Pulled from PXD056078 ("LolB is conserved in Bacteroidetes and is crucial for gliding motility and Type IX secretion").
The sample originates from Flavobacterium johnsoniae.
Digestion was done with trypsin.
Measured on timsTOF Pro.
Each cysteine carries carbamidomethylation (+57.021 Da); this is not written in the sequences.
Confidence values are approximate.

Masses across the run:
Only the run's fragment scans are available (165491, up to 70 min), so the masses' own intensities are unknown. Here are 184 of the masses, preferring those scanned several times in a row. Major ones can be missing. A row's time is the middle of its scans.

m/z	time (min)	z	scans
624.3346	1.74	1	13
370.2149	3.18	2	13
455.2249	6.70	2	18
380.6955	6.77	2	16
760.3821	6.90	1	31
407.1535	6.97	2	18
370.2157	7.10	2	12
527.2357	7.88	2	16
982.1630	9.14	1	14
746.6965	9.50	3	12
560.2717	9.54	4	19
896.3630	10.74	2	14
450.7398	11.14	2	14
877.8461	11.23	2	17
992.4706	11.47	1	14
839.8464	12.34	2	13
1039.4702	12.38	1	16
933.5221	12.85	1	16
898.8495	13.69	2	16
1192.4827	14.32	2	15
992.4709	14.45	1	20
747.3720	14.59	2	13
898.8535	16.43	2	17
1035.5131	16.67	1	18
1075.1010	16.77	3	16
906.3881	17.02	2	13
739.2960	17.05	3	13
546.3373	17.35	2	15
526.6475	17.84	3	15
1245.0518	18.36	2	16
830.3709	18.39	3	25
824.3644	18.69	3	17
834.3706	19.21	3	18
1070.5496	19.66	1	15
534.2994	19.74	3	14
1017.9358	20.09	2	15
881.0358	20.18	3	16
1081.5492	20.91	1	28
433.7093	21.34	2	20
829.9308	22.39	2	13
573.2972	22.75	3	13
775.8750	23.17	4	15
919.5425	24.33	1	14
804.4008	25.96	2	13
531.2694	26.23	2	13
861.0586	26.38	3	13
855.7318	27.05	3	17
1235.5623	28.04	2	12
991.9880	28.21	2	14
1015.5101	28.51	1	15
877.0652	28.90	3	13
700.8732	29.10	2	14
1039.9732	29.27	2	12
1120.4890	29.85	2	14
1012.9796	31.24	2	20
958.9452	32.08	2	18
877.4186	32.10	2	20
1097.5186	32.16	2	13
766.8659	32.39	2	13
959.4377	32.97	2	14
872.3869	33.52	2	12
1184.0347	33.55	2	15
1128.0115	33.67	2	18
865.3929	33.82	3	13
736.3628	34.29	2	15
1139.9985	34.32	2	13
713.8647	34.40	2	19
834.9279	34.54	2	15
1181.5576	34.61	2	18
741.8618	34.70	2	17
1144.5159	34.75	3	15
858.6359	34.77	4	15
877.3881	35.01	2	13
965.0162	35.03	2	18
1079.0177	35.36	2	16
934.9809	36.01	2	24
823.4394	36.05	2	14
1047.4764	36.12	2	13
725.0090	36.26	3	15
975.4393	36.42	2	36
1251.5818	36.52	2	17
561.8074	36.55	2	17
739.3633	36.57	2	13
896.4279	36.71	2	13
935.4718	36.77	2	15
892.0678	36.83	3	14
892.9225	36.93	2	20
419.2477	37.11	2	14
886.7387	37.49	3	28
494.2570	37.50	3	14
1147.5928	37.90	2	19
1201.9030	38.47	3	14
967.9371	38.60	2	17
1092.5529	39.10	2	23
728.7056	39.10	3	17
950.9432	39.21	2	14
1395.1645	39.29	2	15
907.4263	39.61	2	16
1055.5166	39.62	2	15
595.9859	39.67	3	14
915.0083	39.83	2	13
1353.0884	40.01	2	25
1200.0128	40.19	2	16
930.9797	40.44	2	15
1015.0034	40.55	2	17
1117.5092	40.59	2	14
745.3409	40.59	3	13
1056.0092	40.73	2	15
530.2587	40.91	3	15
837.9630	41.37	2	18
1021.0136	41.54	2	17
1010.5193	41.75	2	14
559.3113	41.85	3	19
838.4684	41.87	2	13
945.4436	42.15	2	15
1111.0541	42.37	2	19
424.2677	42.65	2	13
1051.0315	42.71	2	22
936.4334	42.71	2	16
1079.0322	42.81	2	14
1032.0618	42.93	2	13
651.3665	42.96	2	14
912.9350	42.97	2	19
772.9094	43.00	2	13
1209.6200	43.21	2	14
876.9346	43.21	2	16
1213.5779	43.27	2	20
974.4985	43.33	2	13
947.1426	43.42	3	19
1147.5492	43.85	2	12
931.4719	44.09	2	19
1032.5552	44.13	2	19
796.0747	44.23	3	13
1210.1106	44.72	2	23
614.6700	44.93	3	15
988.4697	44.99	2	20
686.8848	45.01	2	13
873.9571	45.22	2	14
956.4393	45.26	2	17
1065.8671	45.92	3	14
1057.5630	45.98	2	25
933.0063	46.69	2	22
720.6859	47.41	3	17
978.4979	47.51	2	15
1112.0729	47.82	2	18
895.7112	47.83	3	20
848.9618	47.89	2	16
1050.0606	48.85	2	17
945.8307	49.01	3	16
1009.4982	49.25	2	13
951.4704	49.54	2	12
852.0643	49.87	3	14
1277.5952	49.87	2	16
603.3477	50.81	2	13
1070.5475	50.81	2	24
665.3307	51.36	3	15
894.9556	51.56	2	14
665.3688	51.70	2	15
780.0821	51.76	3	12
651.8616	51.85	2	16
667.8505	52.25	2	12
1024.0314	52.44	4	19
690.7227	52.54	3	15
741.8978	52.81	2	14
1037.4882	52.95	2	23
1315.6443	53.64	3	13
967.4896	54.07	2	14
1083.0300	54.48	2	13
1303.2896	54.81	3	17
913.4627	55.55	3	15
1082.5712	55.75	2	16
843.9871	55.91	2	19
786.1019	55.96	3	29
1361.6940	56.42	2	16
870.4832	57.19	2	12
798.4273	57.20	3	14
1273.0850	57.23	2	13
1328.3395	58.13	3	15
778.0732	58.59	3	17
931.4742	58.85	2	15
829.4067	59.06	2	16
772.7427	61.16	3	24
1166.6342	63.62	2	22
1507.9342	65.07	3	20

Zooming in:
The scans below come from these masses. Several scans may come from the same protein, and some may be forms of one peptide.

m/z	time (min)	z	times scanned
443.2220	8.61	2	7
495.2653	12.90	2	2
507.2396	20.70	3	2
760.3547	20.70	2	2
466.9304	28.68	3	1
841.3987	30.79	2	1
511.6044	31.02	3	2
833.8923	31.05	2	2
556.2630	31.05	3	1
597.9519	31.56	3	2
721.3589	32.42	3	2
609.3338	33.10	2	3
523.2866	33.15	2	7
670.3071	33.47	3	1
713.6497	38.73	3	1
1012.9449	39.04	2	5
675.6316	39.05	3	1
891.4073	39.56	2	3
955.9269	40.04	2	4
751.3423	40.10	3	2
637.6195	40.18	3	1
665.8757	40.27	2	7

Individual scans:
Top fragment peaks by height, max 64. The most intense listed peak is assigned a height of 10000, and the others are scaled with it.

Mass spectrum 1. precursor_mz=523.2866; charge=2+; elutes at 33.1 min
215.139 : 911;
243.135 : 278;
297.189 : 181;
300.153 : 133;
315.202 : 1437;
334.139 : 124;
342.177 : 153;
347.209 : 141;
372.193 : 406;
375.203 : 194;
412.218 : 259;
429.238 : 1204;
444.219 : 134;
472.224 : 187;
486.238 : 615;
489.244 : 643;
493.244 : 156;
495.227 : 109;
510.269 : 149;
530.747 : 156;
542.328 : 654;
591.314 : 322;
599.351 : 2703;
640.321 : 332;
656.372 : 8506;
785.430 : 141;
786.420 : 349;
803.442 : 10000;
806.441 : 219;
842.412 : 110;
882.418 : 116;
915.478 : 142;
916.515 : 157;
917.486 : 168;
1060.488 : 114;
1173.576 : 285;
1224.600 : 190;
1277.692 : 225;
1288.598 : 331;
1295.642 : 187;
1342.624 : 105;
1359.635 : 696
Match: EIFGGLNPAK
How sure: 0.99
From: GTP cyclohydrolase 1 (folE, A5FHM7)
Annotated peaks:
215.139  a2
243.135  b2
297.189  y3-H2O
315.202  y3
342.177  internal-GGLN
372.193  b3-H2O
375.203  internal-IFGG
412.218  y4-NH3
429.238  y4
486.238  b5-H2O
542.328  y5
599.351  y6
656.372  y7
786.420  y8-NH3
803.442  y8
916.515  y9

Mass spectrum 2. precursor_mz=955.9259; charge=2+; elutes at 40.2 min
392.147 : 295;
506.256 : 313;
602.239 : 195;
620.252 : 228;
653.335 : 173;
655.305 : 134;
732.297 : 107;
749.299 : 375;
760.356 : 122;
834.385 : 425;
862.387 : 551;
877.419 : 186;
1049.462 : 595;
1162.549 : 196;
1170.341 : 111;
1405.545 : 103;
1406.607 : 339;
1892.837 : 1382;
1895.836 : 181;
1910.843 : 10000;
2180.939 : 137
Match: EDFLDEIGDSHFSSNAK
How sure: 0.99
From: GTP cyclohydrolase 1 (folE, A5FHM7)
Annotated peaks:
392.147  b3
506.256  y5
602.239  b5-H2O
620.252  b5
653.335  y6
749.299  b6
760.356  y14 2+
834.385  a7
862.387  b7
877.419  y8
1049.462  y10
1162.549  y11
1406.607  y13
1910.843  p

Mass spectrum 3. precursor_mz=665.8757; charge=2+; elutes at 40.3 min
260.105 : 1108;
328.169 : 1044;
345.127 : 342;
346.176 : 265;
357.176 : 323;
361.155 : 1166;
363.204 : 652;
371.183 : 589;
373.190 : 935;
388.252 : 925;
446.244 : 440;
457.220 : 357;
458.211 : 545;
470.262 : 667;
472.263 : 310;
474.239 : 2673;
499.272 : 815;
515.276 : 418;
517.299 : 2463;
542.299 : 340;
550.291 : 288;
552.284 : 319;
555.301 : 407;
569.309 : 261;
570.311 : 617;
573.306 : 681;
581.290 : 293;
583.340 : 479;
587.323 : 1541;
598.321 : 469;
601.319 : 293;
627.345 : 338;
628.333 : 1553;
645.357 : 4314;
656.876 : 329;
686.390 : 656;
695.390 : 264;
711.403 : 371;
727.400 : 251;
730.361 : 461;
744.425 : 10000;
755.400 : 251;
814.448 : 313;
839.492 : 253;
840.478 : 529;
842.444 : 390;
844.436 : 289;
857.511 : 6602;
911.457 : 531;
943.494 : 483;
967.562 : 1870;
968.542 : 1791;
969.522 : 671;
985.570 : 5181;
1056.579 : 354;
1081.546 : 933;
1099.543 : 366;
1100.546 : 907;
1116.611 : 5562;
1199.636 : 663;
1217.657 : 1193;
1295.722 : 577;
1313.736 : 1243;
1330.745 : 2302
Match: LTMQIVQELQK
How sure: 0.99
From: GTP cyclohydrolase 1 (folE, A5FHM7)
Annotated peaks:
260.105  internal-MQ
328.169  b3-H2O
346.176  b3
357.176  internal-VQE
361.155  internal-TMQ
373.190  internal-MQI
388.252  y3
446.244  a4
470.262  internal-IVQE
472.263  internal-MQIV
474.239  b4
517.299  y4
550.291  y9-NH3 2+
569.309  b5-H2O
587.323  b5
627.345  y5-H2O
628.333  y5-NH3
645.357  y5
656.876  p-H2O 2+
686.390  b6
727.400  y6-NH3
744.425  y6
814.448  b7
839.492  y7-H2O
840.478  y7-NH3
857.511  y7
943.494  b8
967.562  y8-H2O
968.542  y8-NH3
985.570  y8
1056.579  b9
1116.611  y9
1199.636  y10-H2O
1217.657  y10
1330.745  p

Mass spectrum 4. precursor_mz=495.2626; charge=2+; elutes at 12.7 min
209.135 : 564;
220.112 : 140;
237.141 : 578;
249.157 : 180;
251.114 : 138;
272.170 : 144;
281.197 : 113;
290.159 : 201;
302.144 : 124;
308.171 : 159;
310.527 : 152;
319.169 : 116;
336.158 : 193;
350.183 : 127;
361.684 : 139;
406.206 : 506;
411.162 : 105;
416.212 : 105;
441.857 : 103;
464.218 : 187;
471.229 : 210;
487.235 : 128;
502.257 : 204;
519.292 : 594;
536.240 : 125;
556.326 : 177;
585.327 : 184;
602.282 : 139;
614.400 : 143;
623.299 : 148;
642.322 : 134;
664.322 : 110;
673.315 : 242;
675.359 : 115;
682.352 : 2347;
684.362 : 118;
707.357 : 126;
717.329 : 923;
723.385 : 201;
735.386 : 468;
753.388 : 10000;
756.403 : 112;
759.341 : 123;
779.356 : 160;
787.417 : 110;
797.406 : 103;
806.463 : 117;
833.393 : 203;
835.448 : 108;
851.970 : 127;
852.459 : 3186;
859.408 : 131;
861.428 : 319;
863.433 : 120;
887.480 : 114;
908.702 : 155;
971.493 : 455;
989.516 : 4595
Match: HVAYISSGR
How sure: 0.99
From: GTP cyclohydrolase 1 (folE, A5FHM7)
Annotated peaks:
290.159  b3-H2O
302.144  y3-NH3
308.171  b3
319.169  y3
406.206  y4
471.229  b4
502.257  y5-NH3
519.292  y5
682.352  y6
735.386  y7-H2O
753.388  y7
797.406  b8-H2O
852.459  y8
989.516  p

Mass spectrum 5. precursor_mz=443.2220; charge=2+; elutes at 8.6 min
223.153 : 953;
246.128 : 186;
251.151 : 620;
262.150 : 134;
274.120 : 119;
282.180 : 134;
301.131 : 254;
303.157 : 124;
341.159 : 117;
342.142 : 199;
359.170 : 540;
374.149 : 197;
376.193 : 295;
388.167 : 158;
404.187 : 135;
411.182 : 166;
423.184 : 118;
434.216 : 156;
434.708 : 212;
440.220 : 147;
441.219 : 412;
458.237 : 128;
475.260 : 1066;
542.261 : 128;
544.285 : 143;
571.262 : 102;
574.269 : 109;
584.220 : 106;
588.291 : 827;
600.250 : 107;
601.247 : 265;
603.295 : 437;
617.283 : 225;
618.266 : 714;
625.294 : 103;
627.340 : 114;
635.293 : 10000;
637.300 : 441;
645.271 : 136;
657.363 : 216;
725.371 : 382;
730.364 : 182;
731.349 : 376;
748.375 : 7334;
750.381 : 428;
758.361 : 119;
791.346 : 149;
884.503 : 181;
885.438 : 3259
Match: HLCVNSR
How sure: 0.99
From: GTP cyclohydrolase 1 (folE, A5FHM7)
Annotated peaks:
223.153  a2
246.128  internal-LC-CO
251.151  b2
262.150  y2
274.120  internal-LC
359.170  y3-NH3
374.149  internal-CVN
376.193  y3
411.182  b3
434.216  p-H2O 2+
434.708  p-NH3 2+
458.237  y4-NH3
475.260  y4
617.283  y5-H2O
618.266  y5-NH3
635.293  y5
730.364  y6-H2O
731.349  y6-NH3
748.375  y6
885.438  p

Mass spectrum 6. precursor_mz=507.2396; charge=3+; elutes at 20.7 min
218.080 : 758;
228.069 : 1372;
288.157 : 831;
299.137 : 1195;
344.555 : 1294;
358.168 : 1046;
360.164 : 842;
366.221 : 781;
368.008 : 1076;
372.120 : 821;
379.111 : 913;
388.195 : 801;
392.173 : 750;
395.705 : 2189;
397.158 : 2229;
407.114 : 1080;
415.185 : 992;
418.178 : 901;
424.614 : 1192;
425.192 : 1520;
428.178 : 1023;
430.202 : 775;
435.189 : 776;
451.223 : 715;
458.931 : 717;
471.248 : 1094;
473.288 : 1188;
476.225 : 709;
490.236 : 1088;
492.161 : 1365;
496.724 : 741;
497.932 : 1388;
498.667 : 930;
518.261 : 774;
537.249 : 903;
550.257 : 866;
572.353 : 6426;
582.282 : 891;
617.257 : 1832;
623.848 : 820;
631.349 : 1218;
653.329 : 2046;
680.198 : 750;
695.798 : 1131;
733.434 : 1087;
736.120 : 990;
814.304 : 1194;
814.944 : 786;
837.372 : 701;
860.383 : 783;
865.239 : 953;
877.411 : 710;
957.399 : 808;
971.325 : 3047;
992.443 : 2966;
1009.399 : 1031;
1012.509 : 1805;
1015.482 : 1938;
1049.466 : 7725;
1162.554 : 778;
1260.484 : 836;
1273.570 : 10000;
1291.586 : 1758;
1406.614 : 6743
Against scan 2, this peptide measures about 391.14 Da lighter. Shared peaks include scan 2's y6, y8, y10, y11 and y13. Shifted by that mass: that scan's b6 to 358.168 (b3 here), b7 to 471.248 (b4 here).
Match: LDEIGDSHFSSNAK
How sure: 0.99
From: GTP cyclohydrolase 1 (folE, A5FHM7)
Annotated peaks:
358.168  b3
415.185  internal-DEIG
425.192  b8-H2O 2+
430.202  y8-H2O 2+
471.248  b4
496.724  y9 2+
653.329  y6
860.383  y8-NH3
877.411  y8
992.443  y9
1049.466  y10
1162.554  y11
1273.570  y12-H2O
1291.586  y12
1406.614  y13

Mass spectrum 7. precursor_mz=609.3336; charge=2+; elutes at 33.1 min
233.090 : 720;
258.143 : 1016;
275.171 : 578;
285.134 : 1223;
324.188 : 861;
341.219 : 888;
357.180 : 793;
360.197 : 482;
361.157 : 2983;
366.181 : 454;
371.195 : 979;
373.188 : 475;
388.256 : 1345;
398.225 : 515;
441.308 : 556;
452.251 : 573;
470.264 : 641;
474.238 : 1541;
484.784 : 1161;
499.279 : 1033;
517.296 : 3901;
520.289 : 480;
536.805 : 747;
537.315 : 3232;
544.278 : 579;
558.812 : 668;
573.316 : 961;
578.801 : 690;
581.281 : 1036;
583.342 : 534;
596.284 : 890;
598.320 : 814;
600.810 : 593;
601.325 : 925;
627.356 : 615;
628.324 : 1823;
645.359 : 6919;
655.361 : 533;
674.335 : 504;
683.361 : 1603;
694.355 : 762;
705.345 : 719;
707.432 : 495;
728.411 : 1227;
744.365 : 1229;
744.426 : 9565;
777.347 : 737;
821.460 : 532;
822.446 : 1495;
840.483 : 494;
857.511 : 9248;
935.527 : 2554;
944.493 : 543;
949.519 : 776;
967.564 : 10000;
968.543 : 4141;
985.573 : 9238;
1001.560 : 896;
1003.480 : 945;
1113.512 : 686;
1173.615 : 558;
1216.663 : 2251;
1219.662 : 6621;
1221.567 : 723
Against scan 3, the neutral mass is about 113.08 Da lighter. Shared peaks include scan 3's y3, y4, y5, y6, y7 and y8. Moved by the same mass: that scan's b4 to 361.157 (b3 here), b5 to 474.238 (b4 here), b6 to 573.316 (b5 here).
Match: TMQIVQELQK
How sure: 0.99
From: GTP cyclohydrolase 1 (folE, A5FHM7)
Annotated peaks:
258.143  y2-NH3
275.171  y2
341.219  internal-QIV
357.180  internal-VQE
361.157  b3
371.195  internal-QEL
373.188  internal-MQI
388.256  y3
470.264  internal-IVQE
474.238  b4
499.279  y4-H2O
517.296  y4
558.812  y9 2+
573.316  b5
600.810  p-NH3 2+
627.356  y5-H2O
628.324  y5-NH3
645.359  y5
683.361  b6-H2O
744.426  y6
840.483  y7-NH3
857.511  y7
967.564  y8-H2O
968.543  y8-NH3
985.573  y8

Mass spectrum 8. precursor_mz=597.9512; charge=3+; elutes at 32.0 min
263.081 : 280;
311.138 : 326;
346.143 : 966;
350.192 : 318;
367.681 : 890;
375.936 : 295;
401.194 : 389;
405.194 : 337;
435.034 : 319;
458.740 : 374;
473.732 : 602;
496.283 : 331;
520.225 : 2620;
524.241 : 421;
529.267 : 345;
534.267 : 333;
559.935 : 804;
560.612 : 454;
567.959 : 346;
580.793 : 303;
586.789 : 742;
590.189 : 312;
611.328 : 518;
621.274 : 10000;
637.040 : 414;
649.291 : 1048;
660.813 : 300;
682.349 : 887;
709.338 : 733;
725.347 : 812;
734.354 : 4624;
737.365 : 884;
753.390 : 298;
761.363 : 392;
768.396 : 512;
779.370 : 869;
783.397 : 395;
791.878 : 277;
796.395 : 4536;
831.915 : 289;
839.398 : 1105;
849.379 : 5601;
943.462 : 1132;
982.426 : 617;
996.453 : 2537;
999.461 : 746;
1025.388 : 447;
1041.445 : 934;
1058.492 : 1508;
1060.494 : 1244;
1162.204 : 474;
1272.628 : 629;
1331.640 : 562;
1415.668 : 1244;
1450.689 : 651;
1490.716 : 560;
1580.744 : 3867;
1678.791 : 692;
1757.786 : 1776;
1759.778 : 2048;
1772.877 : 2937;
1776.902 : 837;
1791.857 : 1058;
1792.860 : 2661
Match: NPLREDAFDITDEEK
How sure: 0.99
From: GTP cyclohydrolase 1 (folE, A5FHM7)
Annotated peaks:
311.138  y5 2+
367.681  y6 2+
405.194  y3
520.225  y4
559.935  y14 3+
621.274  y5
682.349  internal-PLREDA
725.347  b6
734.354  y6
768.396  a7
779.370  b7-NH3
796.395  b7
839.398  y14 2+
849.379  y7
943.462  b8
996.453  y8
1041.445  b9-NH3
1058.492  b9
1272.628  b11
1580.744  y13

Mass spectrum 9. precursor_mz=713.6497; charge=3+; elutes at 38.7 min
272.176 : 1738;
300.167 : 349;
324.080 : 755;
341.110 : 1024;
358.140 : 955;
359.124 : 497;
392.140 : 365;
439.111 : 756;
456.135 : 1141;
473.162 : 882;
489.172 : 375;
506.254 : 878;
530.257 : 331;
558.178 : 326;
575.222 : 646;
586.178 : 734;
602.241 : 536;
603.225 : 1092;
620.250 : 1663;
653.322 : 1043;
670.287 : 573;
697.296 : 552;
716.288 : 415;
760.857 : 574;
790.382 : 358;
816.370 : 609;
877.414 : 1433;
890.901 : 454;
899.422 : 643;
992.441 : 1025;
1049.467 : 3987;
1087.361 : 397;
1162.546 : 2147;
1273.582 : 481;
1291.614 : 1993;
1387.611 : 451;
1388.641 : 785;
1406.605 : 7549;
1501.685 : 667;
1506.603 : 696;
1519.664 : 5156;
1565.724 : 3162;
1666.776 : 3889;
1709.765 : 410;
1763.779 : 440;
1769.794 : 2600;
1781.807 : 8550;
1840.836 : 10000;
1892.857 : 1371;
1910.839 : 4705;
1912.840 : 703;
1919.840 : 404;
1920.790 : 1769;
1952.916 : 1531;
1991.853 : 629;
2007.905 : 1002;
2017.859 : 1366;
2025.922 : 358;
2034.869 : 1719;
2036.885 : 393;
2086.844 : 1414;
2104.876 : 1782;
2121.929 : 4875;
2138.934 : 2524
Relative to scan 2, this peptide measures about 228.09 Da heavier. Shared peaks include that scan's y5, y6, y8, y10, y11 and y13.
Match: NNEDFLDEIGDSHFSSNAK
How sure: 0.99
From: GTP cyclohydrolase 1 (folE, A5FHM7)
Annotated peaks:
341.110  b3-NH3
358.140  b3
456.135  b4-NH3
473.162  b4
506.254  y5
653.322  y6
716.288  b6-NH3
790.382  y7
877.414  y8
992.441  y9
1049.467  y10
1162.546  y11
1273.582  y12-H2O
1291.614  y12
1406.605  y13
1501.685  y14-H2O
1666.776  y15
1763.779  y16-H2O
1781.807  y16
1892.857  y17-H2O
1910.839  y17
2138.934  p

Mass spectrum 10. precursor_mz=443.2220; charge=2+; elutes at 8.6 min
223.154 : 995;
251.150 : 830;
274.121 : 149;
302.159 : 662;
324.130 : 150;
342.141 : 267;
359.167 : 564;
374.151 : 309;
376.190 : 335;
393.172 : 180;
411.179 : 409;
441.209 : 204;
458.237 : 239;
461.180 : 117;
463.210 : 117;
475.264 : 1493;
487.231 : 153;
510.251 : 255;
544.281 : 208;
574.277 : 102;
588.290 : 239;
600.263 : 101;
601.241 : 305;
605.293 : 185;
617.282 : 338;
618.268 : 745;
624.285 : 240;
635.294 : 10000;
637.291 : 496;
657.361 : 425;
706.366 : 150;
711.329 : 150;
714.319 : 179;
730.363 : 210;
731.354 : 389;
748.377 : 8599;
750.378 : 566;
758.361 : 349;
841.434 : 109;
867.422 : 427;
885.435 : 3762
Same precursor as scan 5 and at about the same time. Recurring here: scan 5's b2, b3, y3, y4, y5 and y6.
Match: HLCVNSR
How sure: 0.99
From: GTP cyclohydrolase 1 (folE, A5FHM7)
Annotated peaks:
223.154  a2
251.150  b2
274.121  internal-LC
359.167  y3-NH3
374.151  internal-CVN
376.190  y3
393.172  b3-H2O
411.179  b3
458.237  y4-NH3
461.180  internal-CVNS
475.264  y4
487.231  internal-LCVN
510.251  b4
617.282  y5-H2O
618.268  y5-NH3
624.285  b5
635.294  y5
711.329  b6
730.363  y6-H2O
731.354  y6-NH3
748.377  y6
885.435  p

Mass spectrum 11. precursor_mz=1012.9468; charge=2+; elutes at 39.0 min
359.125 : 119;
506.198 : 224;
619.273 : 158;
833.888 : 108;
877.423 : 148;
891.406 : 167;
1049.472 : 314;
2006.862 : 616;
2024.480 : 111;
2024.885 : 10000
Against scan 2, this peptide measures about 114.04 Da heavier. Shared peaks include scan 2's y8 and y10. Moved by the same mass: that scan's b3 to 506.198 (b4 here).
Match: NEDFLDEIGDSHFSSNAK
How sure: 0.90
From: GTP cyclohydrolase 1 (folE, A5FHM7)
Annotated peaks:
359.125  b3
506.198  b4
619.273  b5
833.888  y15 2+
877.423  y8
891.406  y16 2+
1049.472  y10
2024.885  p

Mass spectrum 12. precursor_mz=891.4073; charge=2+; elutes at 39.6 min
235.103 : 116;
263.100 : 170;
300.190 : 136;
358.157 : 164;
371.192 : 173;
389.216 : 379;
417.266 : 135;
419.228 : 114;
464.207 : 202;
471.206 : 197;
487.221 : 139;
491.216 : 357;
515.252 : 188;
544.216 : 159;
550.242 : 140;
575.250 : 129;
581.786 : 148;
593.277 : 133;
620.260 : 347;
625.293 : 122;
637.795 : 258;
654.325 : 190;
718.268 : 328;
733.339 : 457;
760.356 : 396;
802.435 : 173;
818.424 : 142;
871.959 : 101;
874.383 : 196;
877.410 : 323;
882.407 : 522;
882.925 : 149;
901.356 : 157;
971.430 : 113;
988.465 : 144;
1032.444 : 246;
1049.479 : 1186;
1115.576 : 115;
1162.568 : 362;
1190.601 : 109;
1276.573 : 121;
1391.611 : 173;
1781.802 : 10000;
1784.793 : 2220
Against scan 2, this peptide measures about 129.04 Da lighter. The peaks in common include that scan's y8, y10, y11 and y14 2+. Shifted by that mass: scan 2's b5 to 491.216 (b4 here), b6 to 620.260 (b5 here), b7 to 733.339 (b6 here).
Match: DFLDEIGDSHFSSNAK
How sure: 0.90
From: GTP cyclohydrolase 1 (folE, A5FHM7)
Annotated peaks:
263.100  b2
419.228  y4
491.216  b4
581.786  y11 2+
620.260  b5
637.795  y12-NH3 2+
733.339  b6
760.356  y14 2+
877.410  y8
882.407  p-H2O 2+
1032.444  y10-NH3
1049.479  y10
1162.568  y11
1276.573  b11
1781.802  p

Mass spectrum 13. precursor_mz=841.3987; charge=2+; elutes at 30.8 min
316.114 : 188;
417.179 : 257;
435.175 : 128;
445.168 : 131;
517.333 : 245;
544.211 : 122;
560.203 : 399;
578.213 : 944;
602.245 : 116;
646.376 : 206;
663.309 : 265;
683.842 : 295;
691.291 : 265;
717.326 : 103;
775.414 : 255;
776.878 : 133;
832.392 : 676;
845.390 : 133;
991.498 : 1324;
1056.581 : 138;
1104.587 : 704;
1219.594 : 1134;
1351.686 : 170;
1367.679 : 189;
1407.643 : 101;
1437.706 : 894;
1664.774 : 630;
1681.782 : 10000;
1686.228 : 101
Match: EDAFDITDEEKIEK
How sure: 0.99
From: GTP cyclohydrolase 1 (folE, A5FHM7)
Annotated peaks:
316.114  b3
445.168  b4-H2O
517.333  y4
560.203  b5-H2O
578.213  b5
646.376  y5
683.842  y11 2+
691.291  b6
775.414  y6
776.878  y13 2+
832.392  p-H2O 2+
991.498  y8
1104.587  y9
1219.594  y10
1437.706  y12
1681.782  p

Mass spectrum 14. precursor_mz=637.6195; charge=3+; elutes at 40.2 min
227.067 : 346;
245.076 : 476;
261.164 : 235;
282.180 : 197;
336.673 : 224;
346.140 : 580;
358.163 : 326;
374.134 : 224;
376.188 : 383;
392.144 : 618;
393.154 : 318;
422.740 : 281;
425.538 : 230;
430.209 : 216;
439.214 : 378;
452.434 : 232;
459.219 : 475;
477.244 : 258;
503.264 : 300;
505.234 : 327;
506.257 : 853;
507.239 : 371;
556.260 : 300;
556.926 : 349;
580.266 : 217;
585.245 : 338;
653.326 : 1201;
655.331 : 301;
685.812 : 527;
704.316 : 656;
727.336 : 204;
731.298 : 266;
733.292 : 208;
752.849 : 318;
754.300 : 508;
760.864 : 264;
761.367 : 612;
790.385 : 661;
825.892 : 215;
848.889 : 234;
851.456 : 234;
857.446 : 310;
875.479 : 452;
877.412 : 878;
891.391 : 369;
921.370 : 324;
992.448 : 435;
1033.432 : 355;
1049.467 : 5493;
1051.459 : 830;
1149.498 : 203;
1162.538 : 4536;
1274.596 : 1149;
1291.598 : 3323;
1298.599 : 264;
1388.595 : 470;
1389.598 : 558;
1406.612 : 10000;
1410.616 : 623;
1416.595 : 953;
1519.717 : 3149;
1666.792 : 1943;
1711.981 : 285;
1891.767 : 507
The same neutral mass as scan 2, in a different charge state and at about the same time. Shared peaks include scan 2's b3, y5, y6, y8, y10, y11 and y13.
Match: EDFLDEIGDSHFSSNAK
How sure: 0.99
From: GTP cyclohydrolase 1 (folE, A5FHM7)
Annotated peaks:
227.067  b2-H2O
245.076  b2
358.163  internal-LDE
374.134  b3-H2O
376.188  internal-DFL
392.144  b3
430.209  y8-H2O 2+
439.214  y8 2+
505.234  b4
506.257  y5
507.239  y14 3+
556.260  y15 3+
653.326  y6
731.298  b6-H2O
790.385  y7
877.412  y8
891.391  y16 2+
992.448  y9
1049.467  y10
1162.538  y11
1291.598  y12
1388.595  y13-H2O
1389.598  y13-NH3
1406.612  y13
1519.717  y14
1666.792  y15

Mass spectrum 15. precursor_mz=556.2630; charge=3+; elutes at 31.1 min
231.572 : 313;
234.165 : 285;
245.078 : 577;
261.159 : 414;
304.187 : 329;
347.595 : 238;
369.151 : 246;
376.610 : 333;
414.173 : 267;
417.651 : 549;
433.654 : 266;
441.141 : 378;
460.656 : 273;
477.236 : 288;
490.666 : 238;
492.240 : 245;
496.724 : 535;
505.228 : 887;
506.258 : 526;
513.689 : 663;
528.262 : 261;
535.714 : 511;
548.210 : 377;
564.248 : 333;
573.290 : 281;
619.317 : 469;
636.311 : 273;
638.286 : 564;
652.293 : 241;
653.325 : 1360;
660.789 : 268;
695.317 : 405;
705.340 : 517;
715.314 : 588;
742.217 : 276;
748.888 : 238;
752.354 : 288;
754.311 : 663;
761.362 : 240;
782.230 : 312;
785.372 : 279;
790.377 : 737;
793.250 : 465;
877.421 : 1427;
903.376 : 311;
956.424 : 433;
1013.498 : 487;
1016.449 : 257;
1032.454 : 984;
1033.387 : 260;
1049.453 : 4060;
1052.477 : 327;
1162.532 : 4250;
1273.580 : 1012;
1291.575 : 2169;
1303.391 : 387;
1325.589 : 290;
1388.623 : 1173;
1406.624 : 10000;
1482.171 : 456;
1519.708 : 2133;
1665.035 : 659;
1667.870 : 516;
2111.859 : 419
Relative to scan 6, this peptide measures about 147.07 Da heavier. The peaks in common include scan 6's y6, y8, y9 2+, y10, y11, y12 and y13. Moved by the same mass: that scan's b3 to 505.228 (b4 here).
Match: FLDEIGDSHFSSNAK
How sure: 0.99
From: GTP cyclohydrolase 1 (folE, A5FHM7)
Annotated peaks:
245.078  internal-DE
261.159  b2
477.236  a4
496.724  y9 2+
505.228  b4
506.258  y5
636.311  y6-NH3
653.325  y6
790.377  b7
877.421  y8
1032.454  y10-NH3
1049.453  y10
1162.532  y11
1273.580  y12-H2O
1291.575  y12
1388.623  y13-H2O
1406.624  y13
1519.708  y14

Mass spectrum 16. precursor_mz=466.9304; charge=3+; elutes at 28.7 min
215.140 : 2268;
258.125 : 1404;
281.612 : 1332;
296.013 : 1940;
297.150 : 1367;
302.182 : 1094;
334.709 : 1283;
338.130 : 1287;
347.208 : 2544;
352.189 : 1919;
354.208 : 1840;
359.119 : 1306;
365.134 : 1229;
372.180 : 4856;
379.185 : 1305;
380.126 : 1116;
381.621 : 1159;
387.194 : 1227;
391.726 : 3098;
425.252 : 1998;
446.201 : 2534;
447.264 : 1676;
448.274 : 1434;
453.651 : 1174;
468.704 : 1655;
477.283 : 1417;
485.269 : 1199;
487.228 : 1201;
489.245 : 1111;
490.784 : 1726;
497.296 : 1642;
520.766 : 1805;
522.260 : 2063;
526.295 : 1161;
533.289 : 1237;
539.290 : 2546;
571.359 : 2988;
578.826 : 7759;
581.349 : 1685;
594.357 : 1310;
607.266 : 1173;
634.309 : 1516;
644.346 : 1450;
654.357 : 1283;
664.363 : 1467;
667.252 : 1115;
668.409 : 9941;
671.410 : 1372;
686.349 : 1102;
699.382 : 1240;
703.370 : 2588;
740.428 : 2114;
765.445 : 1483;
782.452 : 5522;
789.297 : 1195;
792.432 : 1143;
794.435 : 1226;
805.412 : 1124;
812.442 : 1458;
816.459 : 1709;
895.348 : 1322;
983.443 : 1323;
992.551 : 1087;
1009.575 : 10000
Against scan 1, the neutral mass is about 353.21 Da heavier. Shifted by that mass: that scan's y3 to 668.409 (y6 here), y4 to 782.452 (y7 here), y7 to 1009.575 (y10 here).
Match: EIFGGLNPAKQPK
How sure: 0.99
From: GTP cyclohydrolase 1 (folE, A5FHM7)
Annotated peaks:
215.140  a2
334.709  y6 2+
391.726  y7 2+
425.252  internal-PAKQ
448.274  y8 2+
571.359  y5
578.826  y11 2+
668.409  y6
782.452  y7
992.551  y10-NH3
1009.575  y10

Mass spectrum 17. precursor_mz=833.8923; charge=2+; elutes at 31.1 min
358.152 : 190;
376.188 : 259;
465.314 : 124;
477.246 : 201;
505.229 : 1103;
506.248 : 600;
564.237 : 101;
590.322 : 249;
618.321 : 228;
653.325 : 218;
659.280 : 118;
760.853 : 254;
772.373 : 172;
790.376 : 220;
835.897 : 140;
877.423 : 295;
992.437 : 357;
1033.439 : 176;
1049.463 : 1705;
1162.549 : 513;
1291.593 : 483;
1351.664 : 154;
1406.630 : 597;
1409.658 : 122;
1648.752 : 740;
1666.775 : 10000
Same neutral mass as scan 15, at another charge and at about the same time. Shared peaks include that scan's b7, y5, y6, y8, y10, y11, y12 and y13.
Match: FLDEIGDSHFSSNAK
How sure: 0.99
From: GTP cyclohydrolase 1 (folE, A5FHM7)
Annotated peaks:
376.188  b3
505.229  b4
506.248  y5
590.322  a5
618.321  b5
653.325  y6
659.280  b12-H2O 2+
772.373  y7-H2O
790.376  b7
877.423  y8
992.437  y9
1049.463  y10
1162.549  y11
1291.593  y12
1406.630  y13
1666.775  p

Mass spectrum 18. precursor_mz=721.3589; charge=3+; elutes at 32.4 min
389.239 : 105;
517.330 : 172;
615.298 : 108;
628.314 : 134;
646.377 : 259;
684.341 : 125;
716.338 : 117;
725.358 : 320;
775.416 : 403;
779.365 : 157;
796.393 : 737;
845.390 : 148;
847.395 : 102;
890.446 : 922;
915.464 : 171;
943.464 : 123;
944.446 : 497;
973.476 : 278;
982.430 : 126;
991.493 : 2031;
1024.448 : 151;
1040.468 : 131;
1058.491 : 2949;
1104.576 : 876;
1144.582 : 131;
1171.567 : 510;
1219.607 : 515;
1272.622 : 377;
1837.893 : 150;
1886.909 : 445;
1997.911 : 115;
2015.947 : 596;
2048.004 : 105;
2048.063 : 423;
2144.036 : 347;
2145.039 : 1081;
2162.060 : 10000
Against scan 8, the neutral mass is about 370.22 Da heavier. Recurring here: that scan's b6, b7, b8, b9 and b11. Moved by the same mass: that scan's y3 to 775.416 (y6 here), y4 to 890.446 (y7 here), y5 to 991.493 (y8 here), y6 to 1104.576 (y9 here), y7 to 1219.607 (y10 here).
Match: NPLREDAFDITDEEKIEK
How sure: 0.99
From: GTP cyclohydrolase 1 (folE, A5FHM7)
Annotated peaks:
389.239  y3
517.330  y4
646.377  y5
725.358  b6
775.416  y6
779.365  b7-NH3
796.393  b7
890.446  y7
915.464  a8
943.464  b8
973.476  y8-H2O
991.493  y8
1040.468  b9-H2O
1058.491  b9
1104.576  y9
1171.567  b10
1219.607  y10
1272.622  b11
1837.893  y15
1886.909  b16
2015.947  b17
2048.004  y17
2162.060  p

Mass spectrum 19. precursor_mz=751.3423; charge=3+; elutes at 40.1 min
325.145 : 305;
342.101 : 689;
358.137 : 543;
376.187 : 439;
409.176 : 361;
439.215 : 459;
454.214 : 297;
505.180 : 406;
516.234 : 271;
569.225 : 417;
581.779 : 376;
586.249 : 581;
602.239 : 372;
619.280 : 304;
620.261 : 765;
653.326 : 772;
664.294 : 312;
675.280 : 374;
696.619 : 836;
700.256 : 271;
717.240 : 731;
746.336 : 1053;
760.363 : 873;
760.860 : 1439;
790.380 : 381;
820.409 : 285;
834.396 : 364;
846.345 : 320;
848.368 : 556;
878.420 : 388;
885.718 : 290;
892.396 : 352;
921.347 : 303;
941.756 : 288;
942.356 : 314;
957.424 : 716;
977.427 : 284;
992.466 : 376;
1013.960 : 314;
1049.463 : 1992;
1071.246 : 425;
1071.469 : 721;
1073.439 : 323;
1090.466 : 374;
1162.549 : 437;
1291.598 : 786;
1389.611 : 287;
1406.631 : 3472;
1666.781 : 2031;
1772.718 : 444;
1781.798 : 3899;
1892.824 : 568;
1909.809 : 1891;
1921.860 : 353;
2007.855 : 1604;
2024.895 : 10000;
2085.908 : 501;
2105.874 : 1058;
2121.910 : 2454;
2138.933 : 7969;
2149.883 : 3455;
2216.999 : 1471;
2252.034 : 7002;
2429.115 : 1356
Compared with scan 9, this peptide measures about 113.08 Da heavier. Shared peaks include that scan's y6, y7, y10, y11, y12, y13, y15 and y16. Moved by the same mass: that scan's b4 to 586.249 (b5 here).
Match: INNEDFLDEIGDSHFSSNAK
How sure: 0.99
From: GTP cyclohydrolase 1 (folE, A5FHM7)
Annotated peaks:
325.145  b3-NH3
358.137  internal-NNE
376.187  internal-DFL
439.215  y8 2+
516.234  y10-H2O 2+
569.225  b5-NH3
581.779  y11 2+
586.249  b5
653.326  y6
760.363  y14 2+
760.860  y14 2+ isotope
790.380  y7
1049.463  y10
1073.439  b9-NH3
1090.466  b9
1162.549  y11
1291.598  y12
1389.611  y13-NH3
1406.631  y13
1666.781  y15
1781.798  y16
1892.824  y17-H2O
2007.855  y18-NH3
2024.895  y18
2105.874  b19
2121.910  y19-NH3
2138.933  y19

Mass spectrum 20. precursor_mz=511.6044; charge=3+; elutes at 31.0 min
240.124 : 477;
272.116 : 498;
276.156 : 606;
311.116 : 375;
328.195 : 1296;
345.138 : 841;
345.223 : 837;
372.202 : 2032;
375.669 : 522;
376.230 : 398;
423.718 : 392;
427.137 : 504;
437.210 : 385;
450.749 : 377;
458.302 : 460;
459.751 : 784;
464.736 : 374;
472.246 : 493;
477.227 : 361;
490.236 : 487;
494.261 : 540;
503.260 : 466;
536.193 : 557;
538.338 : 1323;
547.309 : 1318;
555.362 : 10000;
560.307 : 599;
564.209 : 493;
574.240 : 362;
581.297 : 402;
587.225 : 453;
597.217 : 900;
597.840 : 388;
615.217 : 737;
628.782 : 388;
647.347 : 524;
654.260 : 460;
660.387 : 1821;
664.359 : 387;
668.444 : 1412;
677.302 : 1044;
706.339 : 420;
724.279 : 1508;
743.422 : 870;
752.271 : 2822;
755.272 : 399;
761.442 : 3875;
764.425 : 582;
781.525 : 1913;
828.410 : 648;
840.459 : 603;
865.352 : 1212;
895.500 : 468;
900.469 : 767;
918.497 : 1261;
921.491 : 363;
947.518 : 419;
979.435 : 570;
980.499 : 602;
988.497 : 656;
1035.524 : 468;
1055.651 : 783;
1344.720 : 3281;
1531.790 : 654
Match: STCEHHLLPIIGR
How sure: 0.99
From: GTP cyclohydrolase 1 (folE, A5FHM7)
Annotated peaks:
328.195  y3-NH3
345.223  y3
427.137  internal-CEH
458.302  y4
538.338  y5-NH3
555.362  y5
587.225  a5
597.217  b5-H2O
615.217  b5
664.359  y11-NH3 2+
668.444  y6
724.279  a6
752.271  b6
781.525  y7
865.352  b7
1055.651  y9
1344.720  y11

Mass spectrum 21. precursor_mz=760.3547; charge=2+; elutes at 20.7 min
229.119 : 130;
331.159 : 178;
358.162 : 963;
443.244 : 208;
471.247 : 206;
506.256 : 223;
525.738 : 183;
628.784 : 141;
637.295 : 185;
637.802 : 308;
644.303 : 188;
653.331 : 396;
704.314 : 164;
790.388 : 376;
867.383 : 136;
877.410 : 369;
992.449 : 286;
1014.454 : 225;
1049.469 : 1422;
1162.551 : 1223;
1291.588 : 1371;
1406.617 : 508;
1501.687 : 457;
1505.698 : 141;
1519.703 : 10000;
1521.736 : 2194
The same neutral mass as scan 6, at another charge and at about the same time. Shared peaks include that scan's b4, y6, y8, y9, y10, y11, y12 and y13.
Match: LDEIGDSHFSSNAK
How sure: 0.99
From: GTP cyclohydrolase 1 (folE, A5FHM7)
Annotated peaks:
229.119  b2
358.162  b3
471.247  b4
506.256  y5
637.295  y12-H2O 2+
653.331  y6
790.388  y7
867.383  b8
877.410  y8
992.449  y9
1014.454  b9
1049.469  y10
1162.551  y11
1291.588  y12
1406.617  y13
1519.703  p

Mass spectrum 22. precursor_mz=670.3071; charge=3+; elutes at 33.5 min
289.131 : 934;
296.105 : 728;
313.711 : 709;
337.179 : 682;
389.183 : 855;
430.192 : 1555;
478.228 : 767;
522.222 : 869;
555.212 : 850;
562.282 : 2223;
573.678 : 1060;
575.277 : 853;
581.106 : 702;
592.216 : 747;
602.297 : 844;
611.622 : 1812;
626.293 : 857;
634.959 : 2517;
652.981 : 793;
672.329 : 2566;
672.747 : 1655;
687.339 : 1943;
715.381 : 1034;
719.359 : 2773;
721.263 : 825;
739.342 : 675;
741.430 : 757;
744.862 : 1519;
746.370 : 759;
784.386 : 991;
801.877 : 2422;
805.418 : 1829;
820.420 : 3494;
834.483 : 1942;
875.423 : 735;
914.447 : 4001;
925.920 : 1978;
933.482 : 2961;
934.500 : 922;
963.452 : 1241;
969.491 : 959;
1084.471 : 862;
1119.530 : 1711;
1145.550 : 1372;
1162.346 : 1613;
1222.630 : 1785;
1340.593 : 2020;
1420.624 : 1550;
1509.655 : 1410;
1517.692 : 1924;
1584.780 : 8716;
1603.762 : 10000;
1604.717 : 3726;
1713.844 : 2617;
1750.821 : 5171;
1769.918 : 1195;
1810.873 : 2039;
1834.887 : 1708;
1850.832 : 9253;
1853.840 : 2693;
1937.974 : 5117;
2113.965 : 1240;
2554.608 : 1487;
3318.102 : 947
Match: ASTFDNNYKYGEMLVEK
How sure: 0.90
From: GTP cyclohydrolase 1 (folE, A5FHM7)
Annotated peaks:
389.183  b4-H2O
522.222  b5
687.339  y11 2+
801.877  y13 2+
805.418  y7
875.423  y14 2+
925.920  y15 2+
1850.832  y15

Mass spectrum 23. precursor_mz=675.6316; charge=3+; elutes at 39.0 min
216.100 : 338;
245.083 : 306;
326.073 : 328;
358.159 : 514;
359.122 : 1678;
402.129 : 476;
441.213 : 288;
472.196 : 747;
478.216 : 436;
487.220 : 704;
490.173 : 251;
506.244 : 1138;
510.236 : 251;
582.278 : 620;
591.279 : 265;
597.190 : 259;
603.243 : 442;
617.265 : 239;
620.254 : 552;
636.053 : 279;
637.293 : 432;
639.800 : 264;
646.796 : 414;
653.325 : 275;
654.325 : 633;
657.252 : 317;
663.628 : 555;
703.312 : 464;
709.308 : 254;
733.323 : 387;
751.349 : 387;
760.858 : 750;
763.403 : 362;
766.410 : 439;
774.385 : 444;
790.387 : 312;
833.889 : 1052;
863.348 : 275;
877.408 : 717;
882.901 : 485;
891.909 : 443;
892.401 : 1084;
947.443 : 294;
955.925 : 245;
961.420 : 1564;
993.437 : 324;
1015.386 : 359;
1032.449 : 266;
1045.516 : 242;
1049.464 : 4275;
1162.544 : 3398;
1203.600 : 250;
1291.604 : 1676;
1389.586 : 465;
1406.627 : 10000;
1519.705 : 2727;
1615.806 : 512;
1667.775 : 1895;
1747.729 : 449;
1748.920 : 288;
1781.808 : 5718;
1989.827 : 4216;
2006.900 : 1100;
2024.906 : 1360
Same neutral mass as scan 11, in a different charge state and at about the same time. Shared peaks include scan 11's b3, y8, y10 and y15 2+.
Match: NEDFLDEIGDSHFSSNAK
How sure: 0.99
From: GTP cyclohydrolase 1 (folE, A5FHM7)
Annotated peaks:
216.100  a2
358.159  internal-LDE
359.122  b3
637.293  y12-H2O 2+
653.325  y6
751.349  y14-H2O 2+
790.387  y7
833.889  y15 2+
863.348  b7
877.408  y8
882.901  y16-NH3 2+
955.925  y17 2+
1032.449  y10-NH3
1049.464  y10
1162.544  y11
1291.604  y12
1389.586  y13-NH3
1406.627  y13
1519.705  y14
1781.808  y16

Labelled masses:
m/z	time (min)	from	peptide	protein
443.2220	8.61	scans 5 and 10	HLCVNSR	folE
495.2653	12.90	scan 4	HVAYISSGR	folE
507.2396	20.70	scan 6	LDEIGDSHFSSNAK	folE
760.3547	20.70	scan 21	LDEIGDSHFSSNAK	folE
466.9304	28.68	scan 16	EIFGGLNPAKQPK	folE
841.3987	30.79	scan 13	EDAFDITDEEKIEK	folE
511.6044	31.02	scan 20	STCEHHLLPIIGR	folE
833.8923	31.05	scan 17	FLDEIGDSHFSSNAK	folE
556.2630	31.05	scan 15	FLDEIGDSHFSSNAK	folE
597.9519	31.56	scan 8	NPLREDAFDITDEEK	folE
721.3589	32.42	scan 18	NPLREDAFDITDEEKIEK	folE
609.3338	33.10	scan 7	TMQIVQELQK	folE
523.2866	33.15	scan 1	EIFGGLNPAK	folE
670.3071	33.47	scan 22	ASTFDNNYKYGEMLVEK	folE
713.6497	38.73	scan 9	NNEDFLDEIGDSHFSSNAK	folE
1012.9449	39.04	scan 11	NEDFLDEIGDSHFSSNAK	folE
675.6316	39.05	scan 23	NEDFLDEIGDSHFSSNAK	folE
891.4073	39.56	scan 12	DFLDEIGDSHFSSNAK	folE
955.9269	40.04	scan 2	EDFLDEIGDSHFSSNAK	folE
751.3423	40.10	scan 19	INNEDFLDEIGDSHFSSNAK	folE
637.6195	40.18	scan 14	EDFLDEIGDSHFSSNAK	folE
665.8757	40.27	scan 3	LTMQIVQELQK	folE

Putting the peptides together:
- Scans 1, 2, 3, 4, 5, 6, 7, 8, 9, 10, 11, 12, 13, 14, 15, 16, 17, 18, 19, 20, 21, 22 and 23: 18 peptides of GTP cyclohydrolase 1 (folE, A5FHM7). These scans cover residues 2-39, 74-103, 109-121, 123-131, 155-165 and 180-186 of its 223 residues.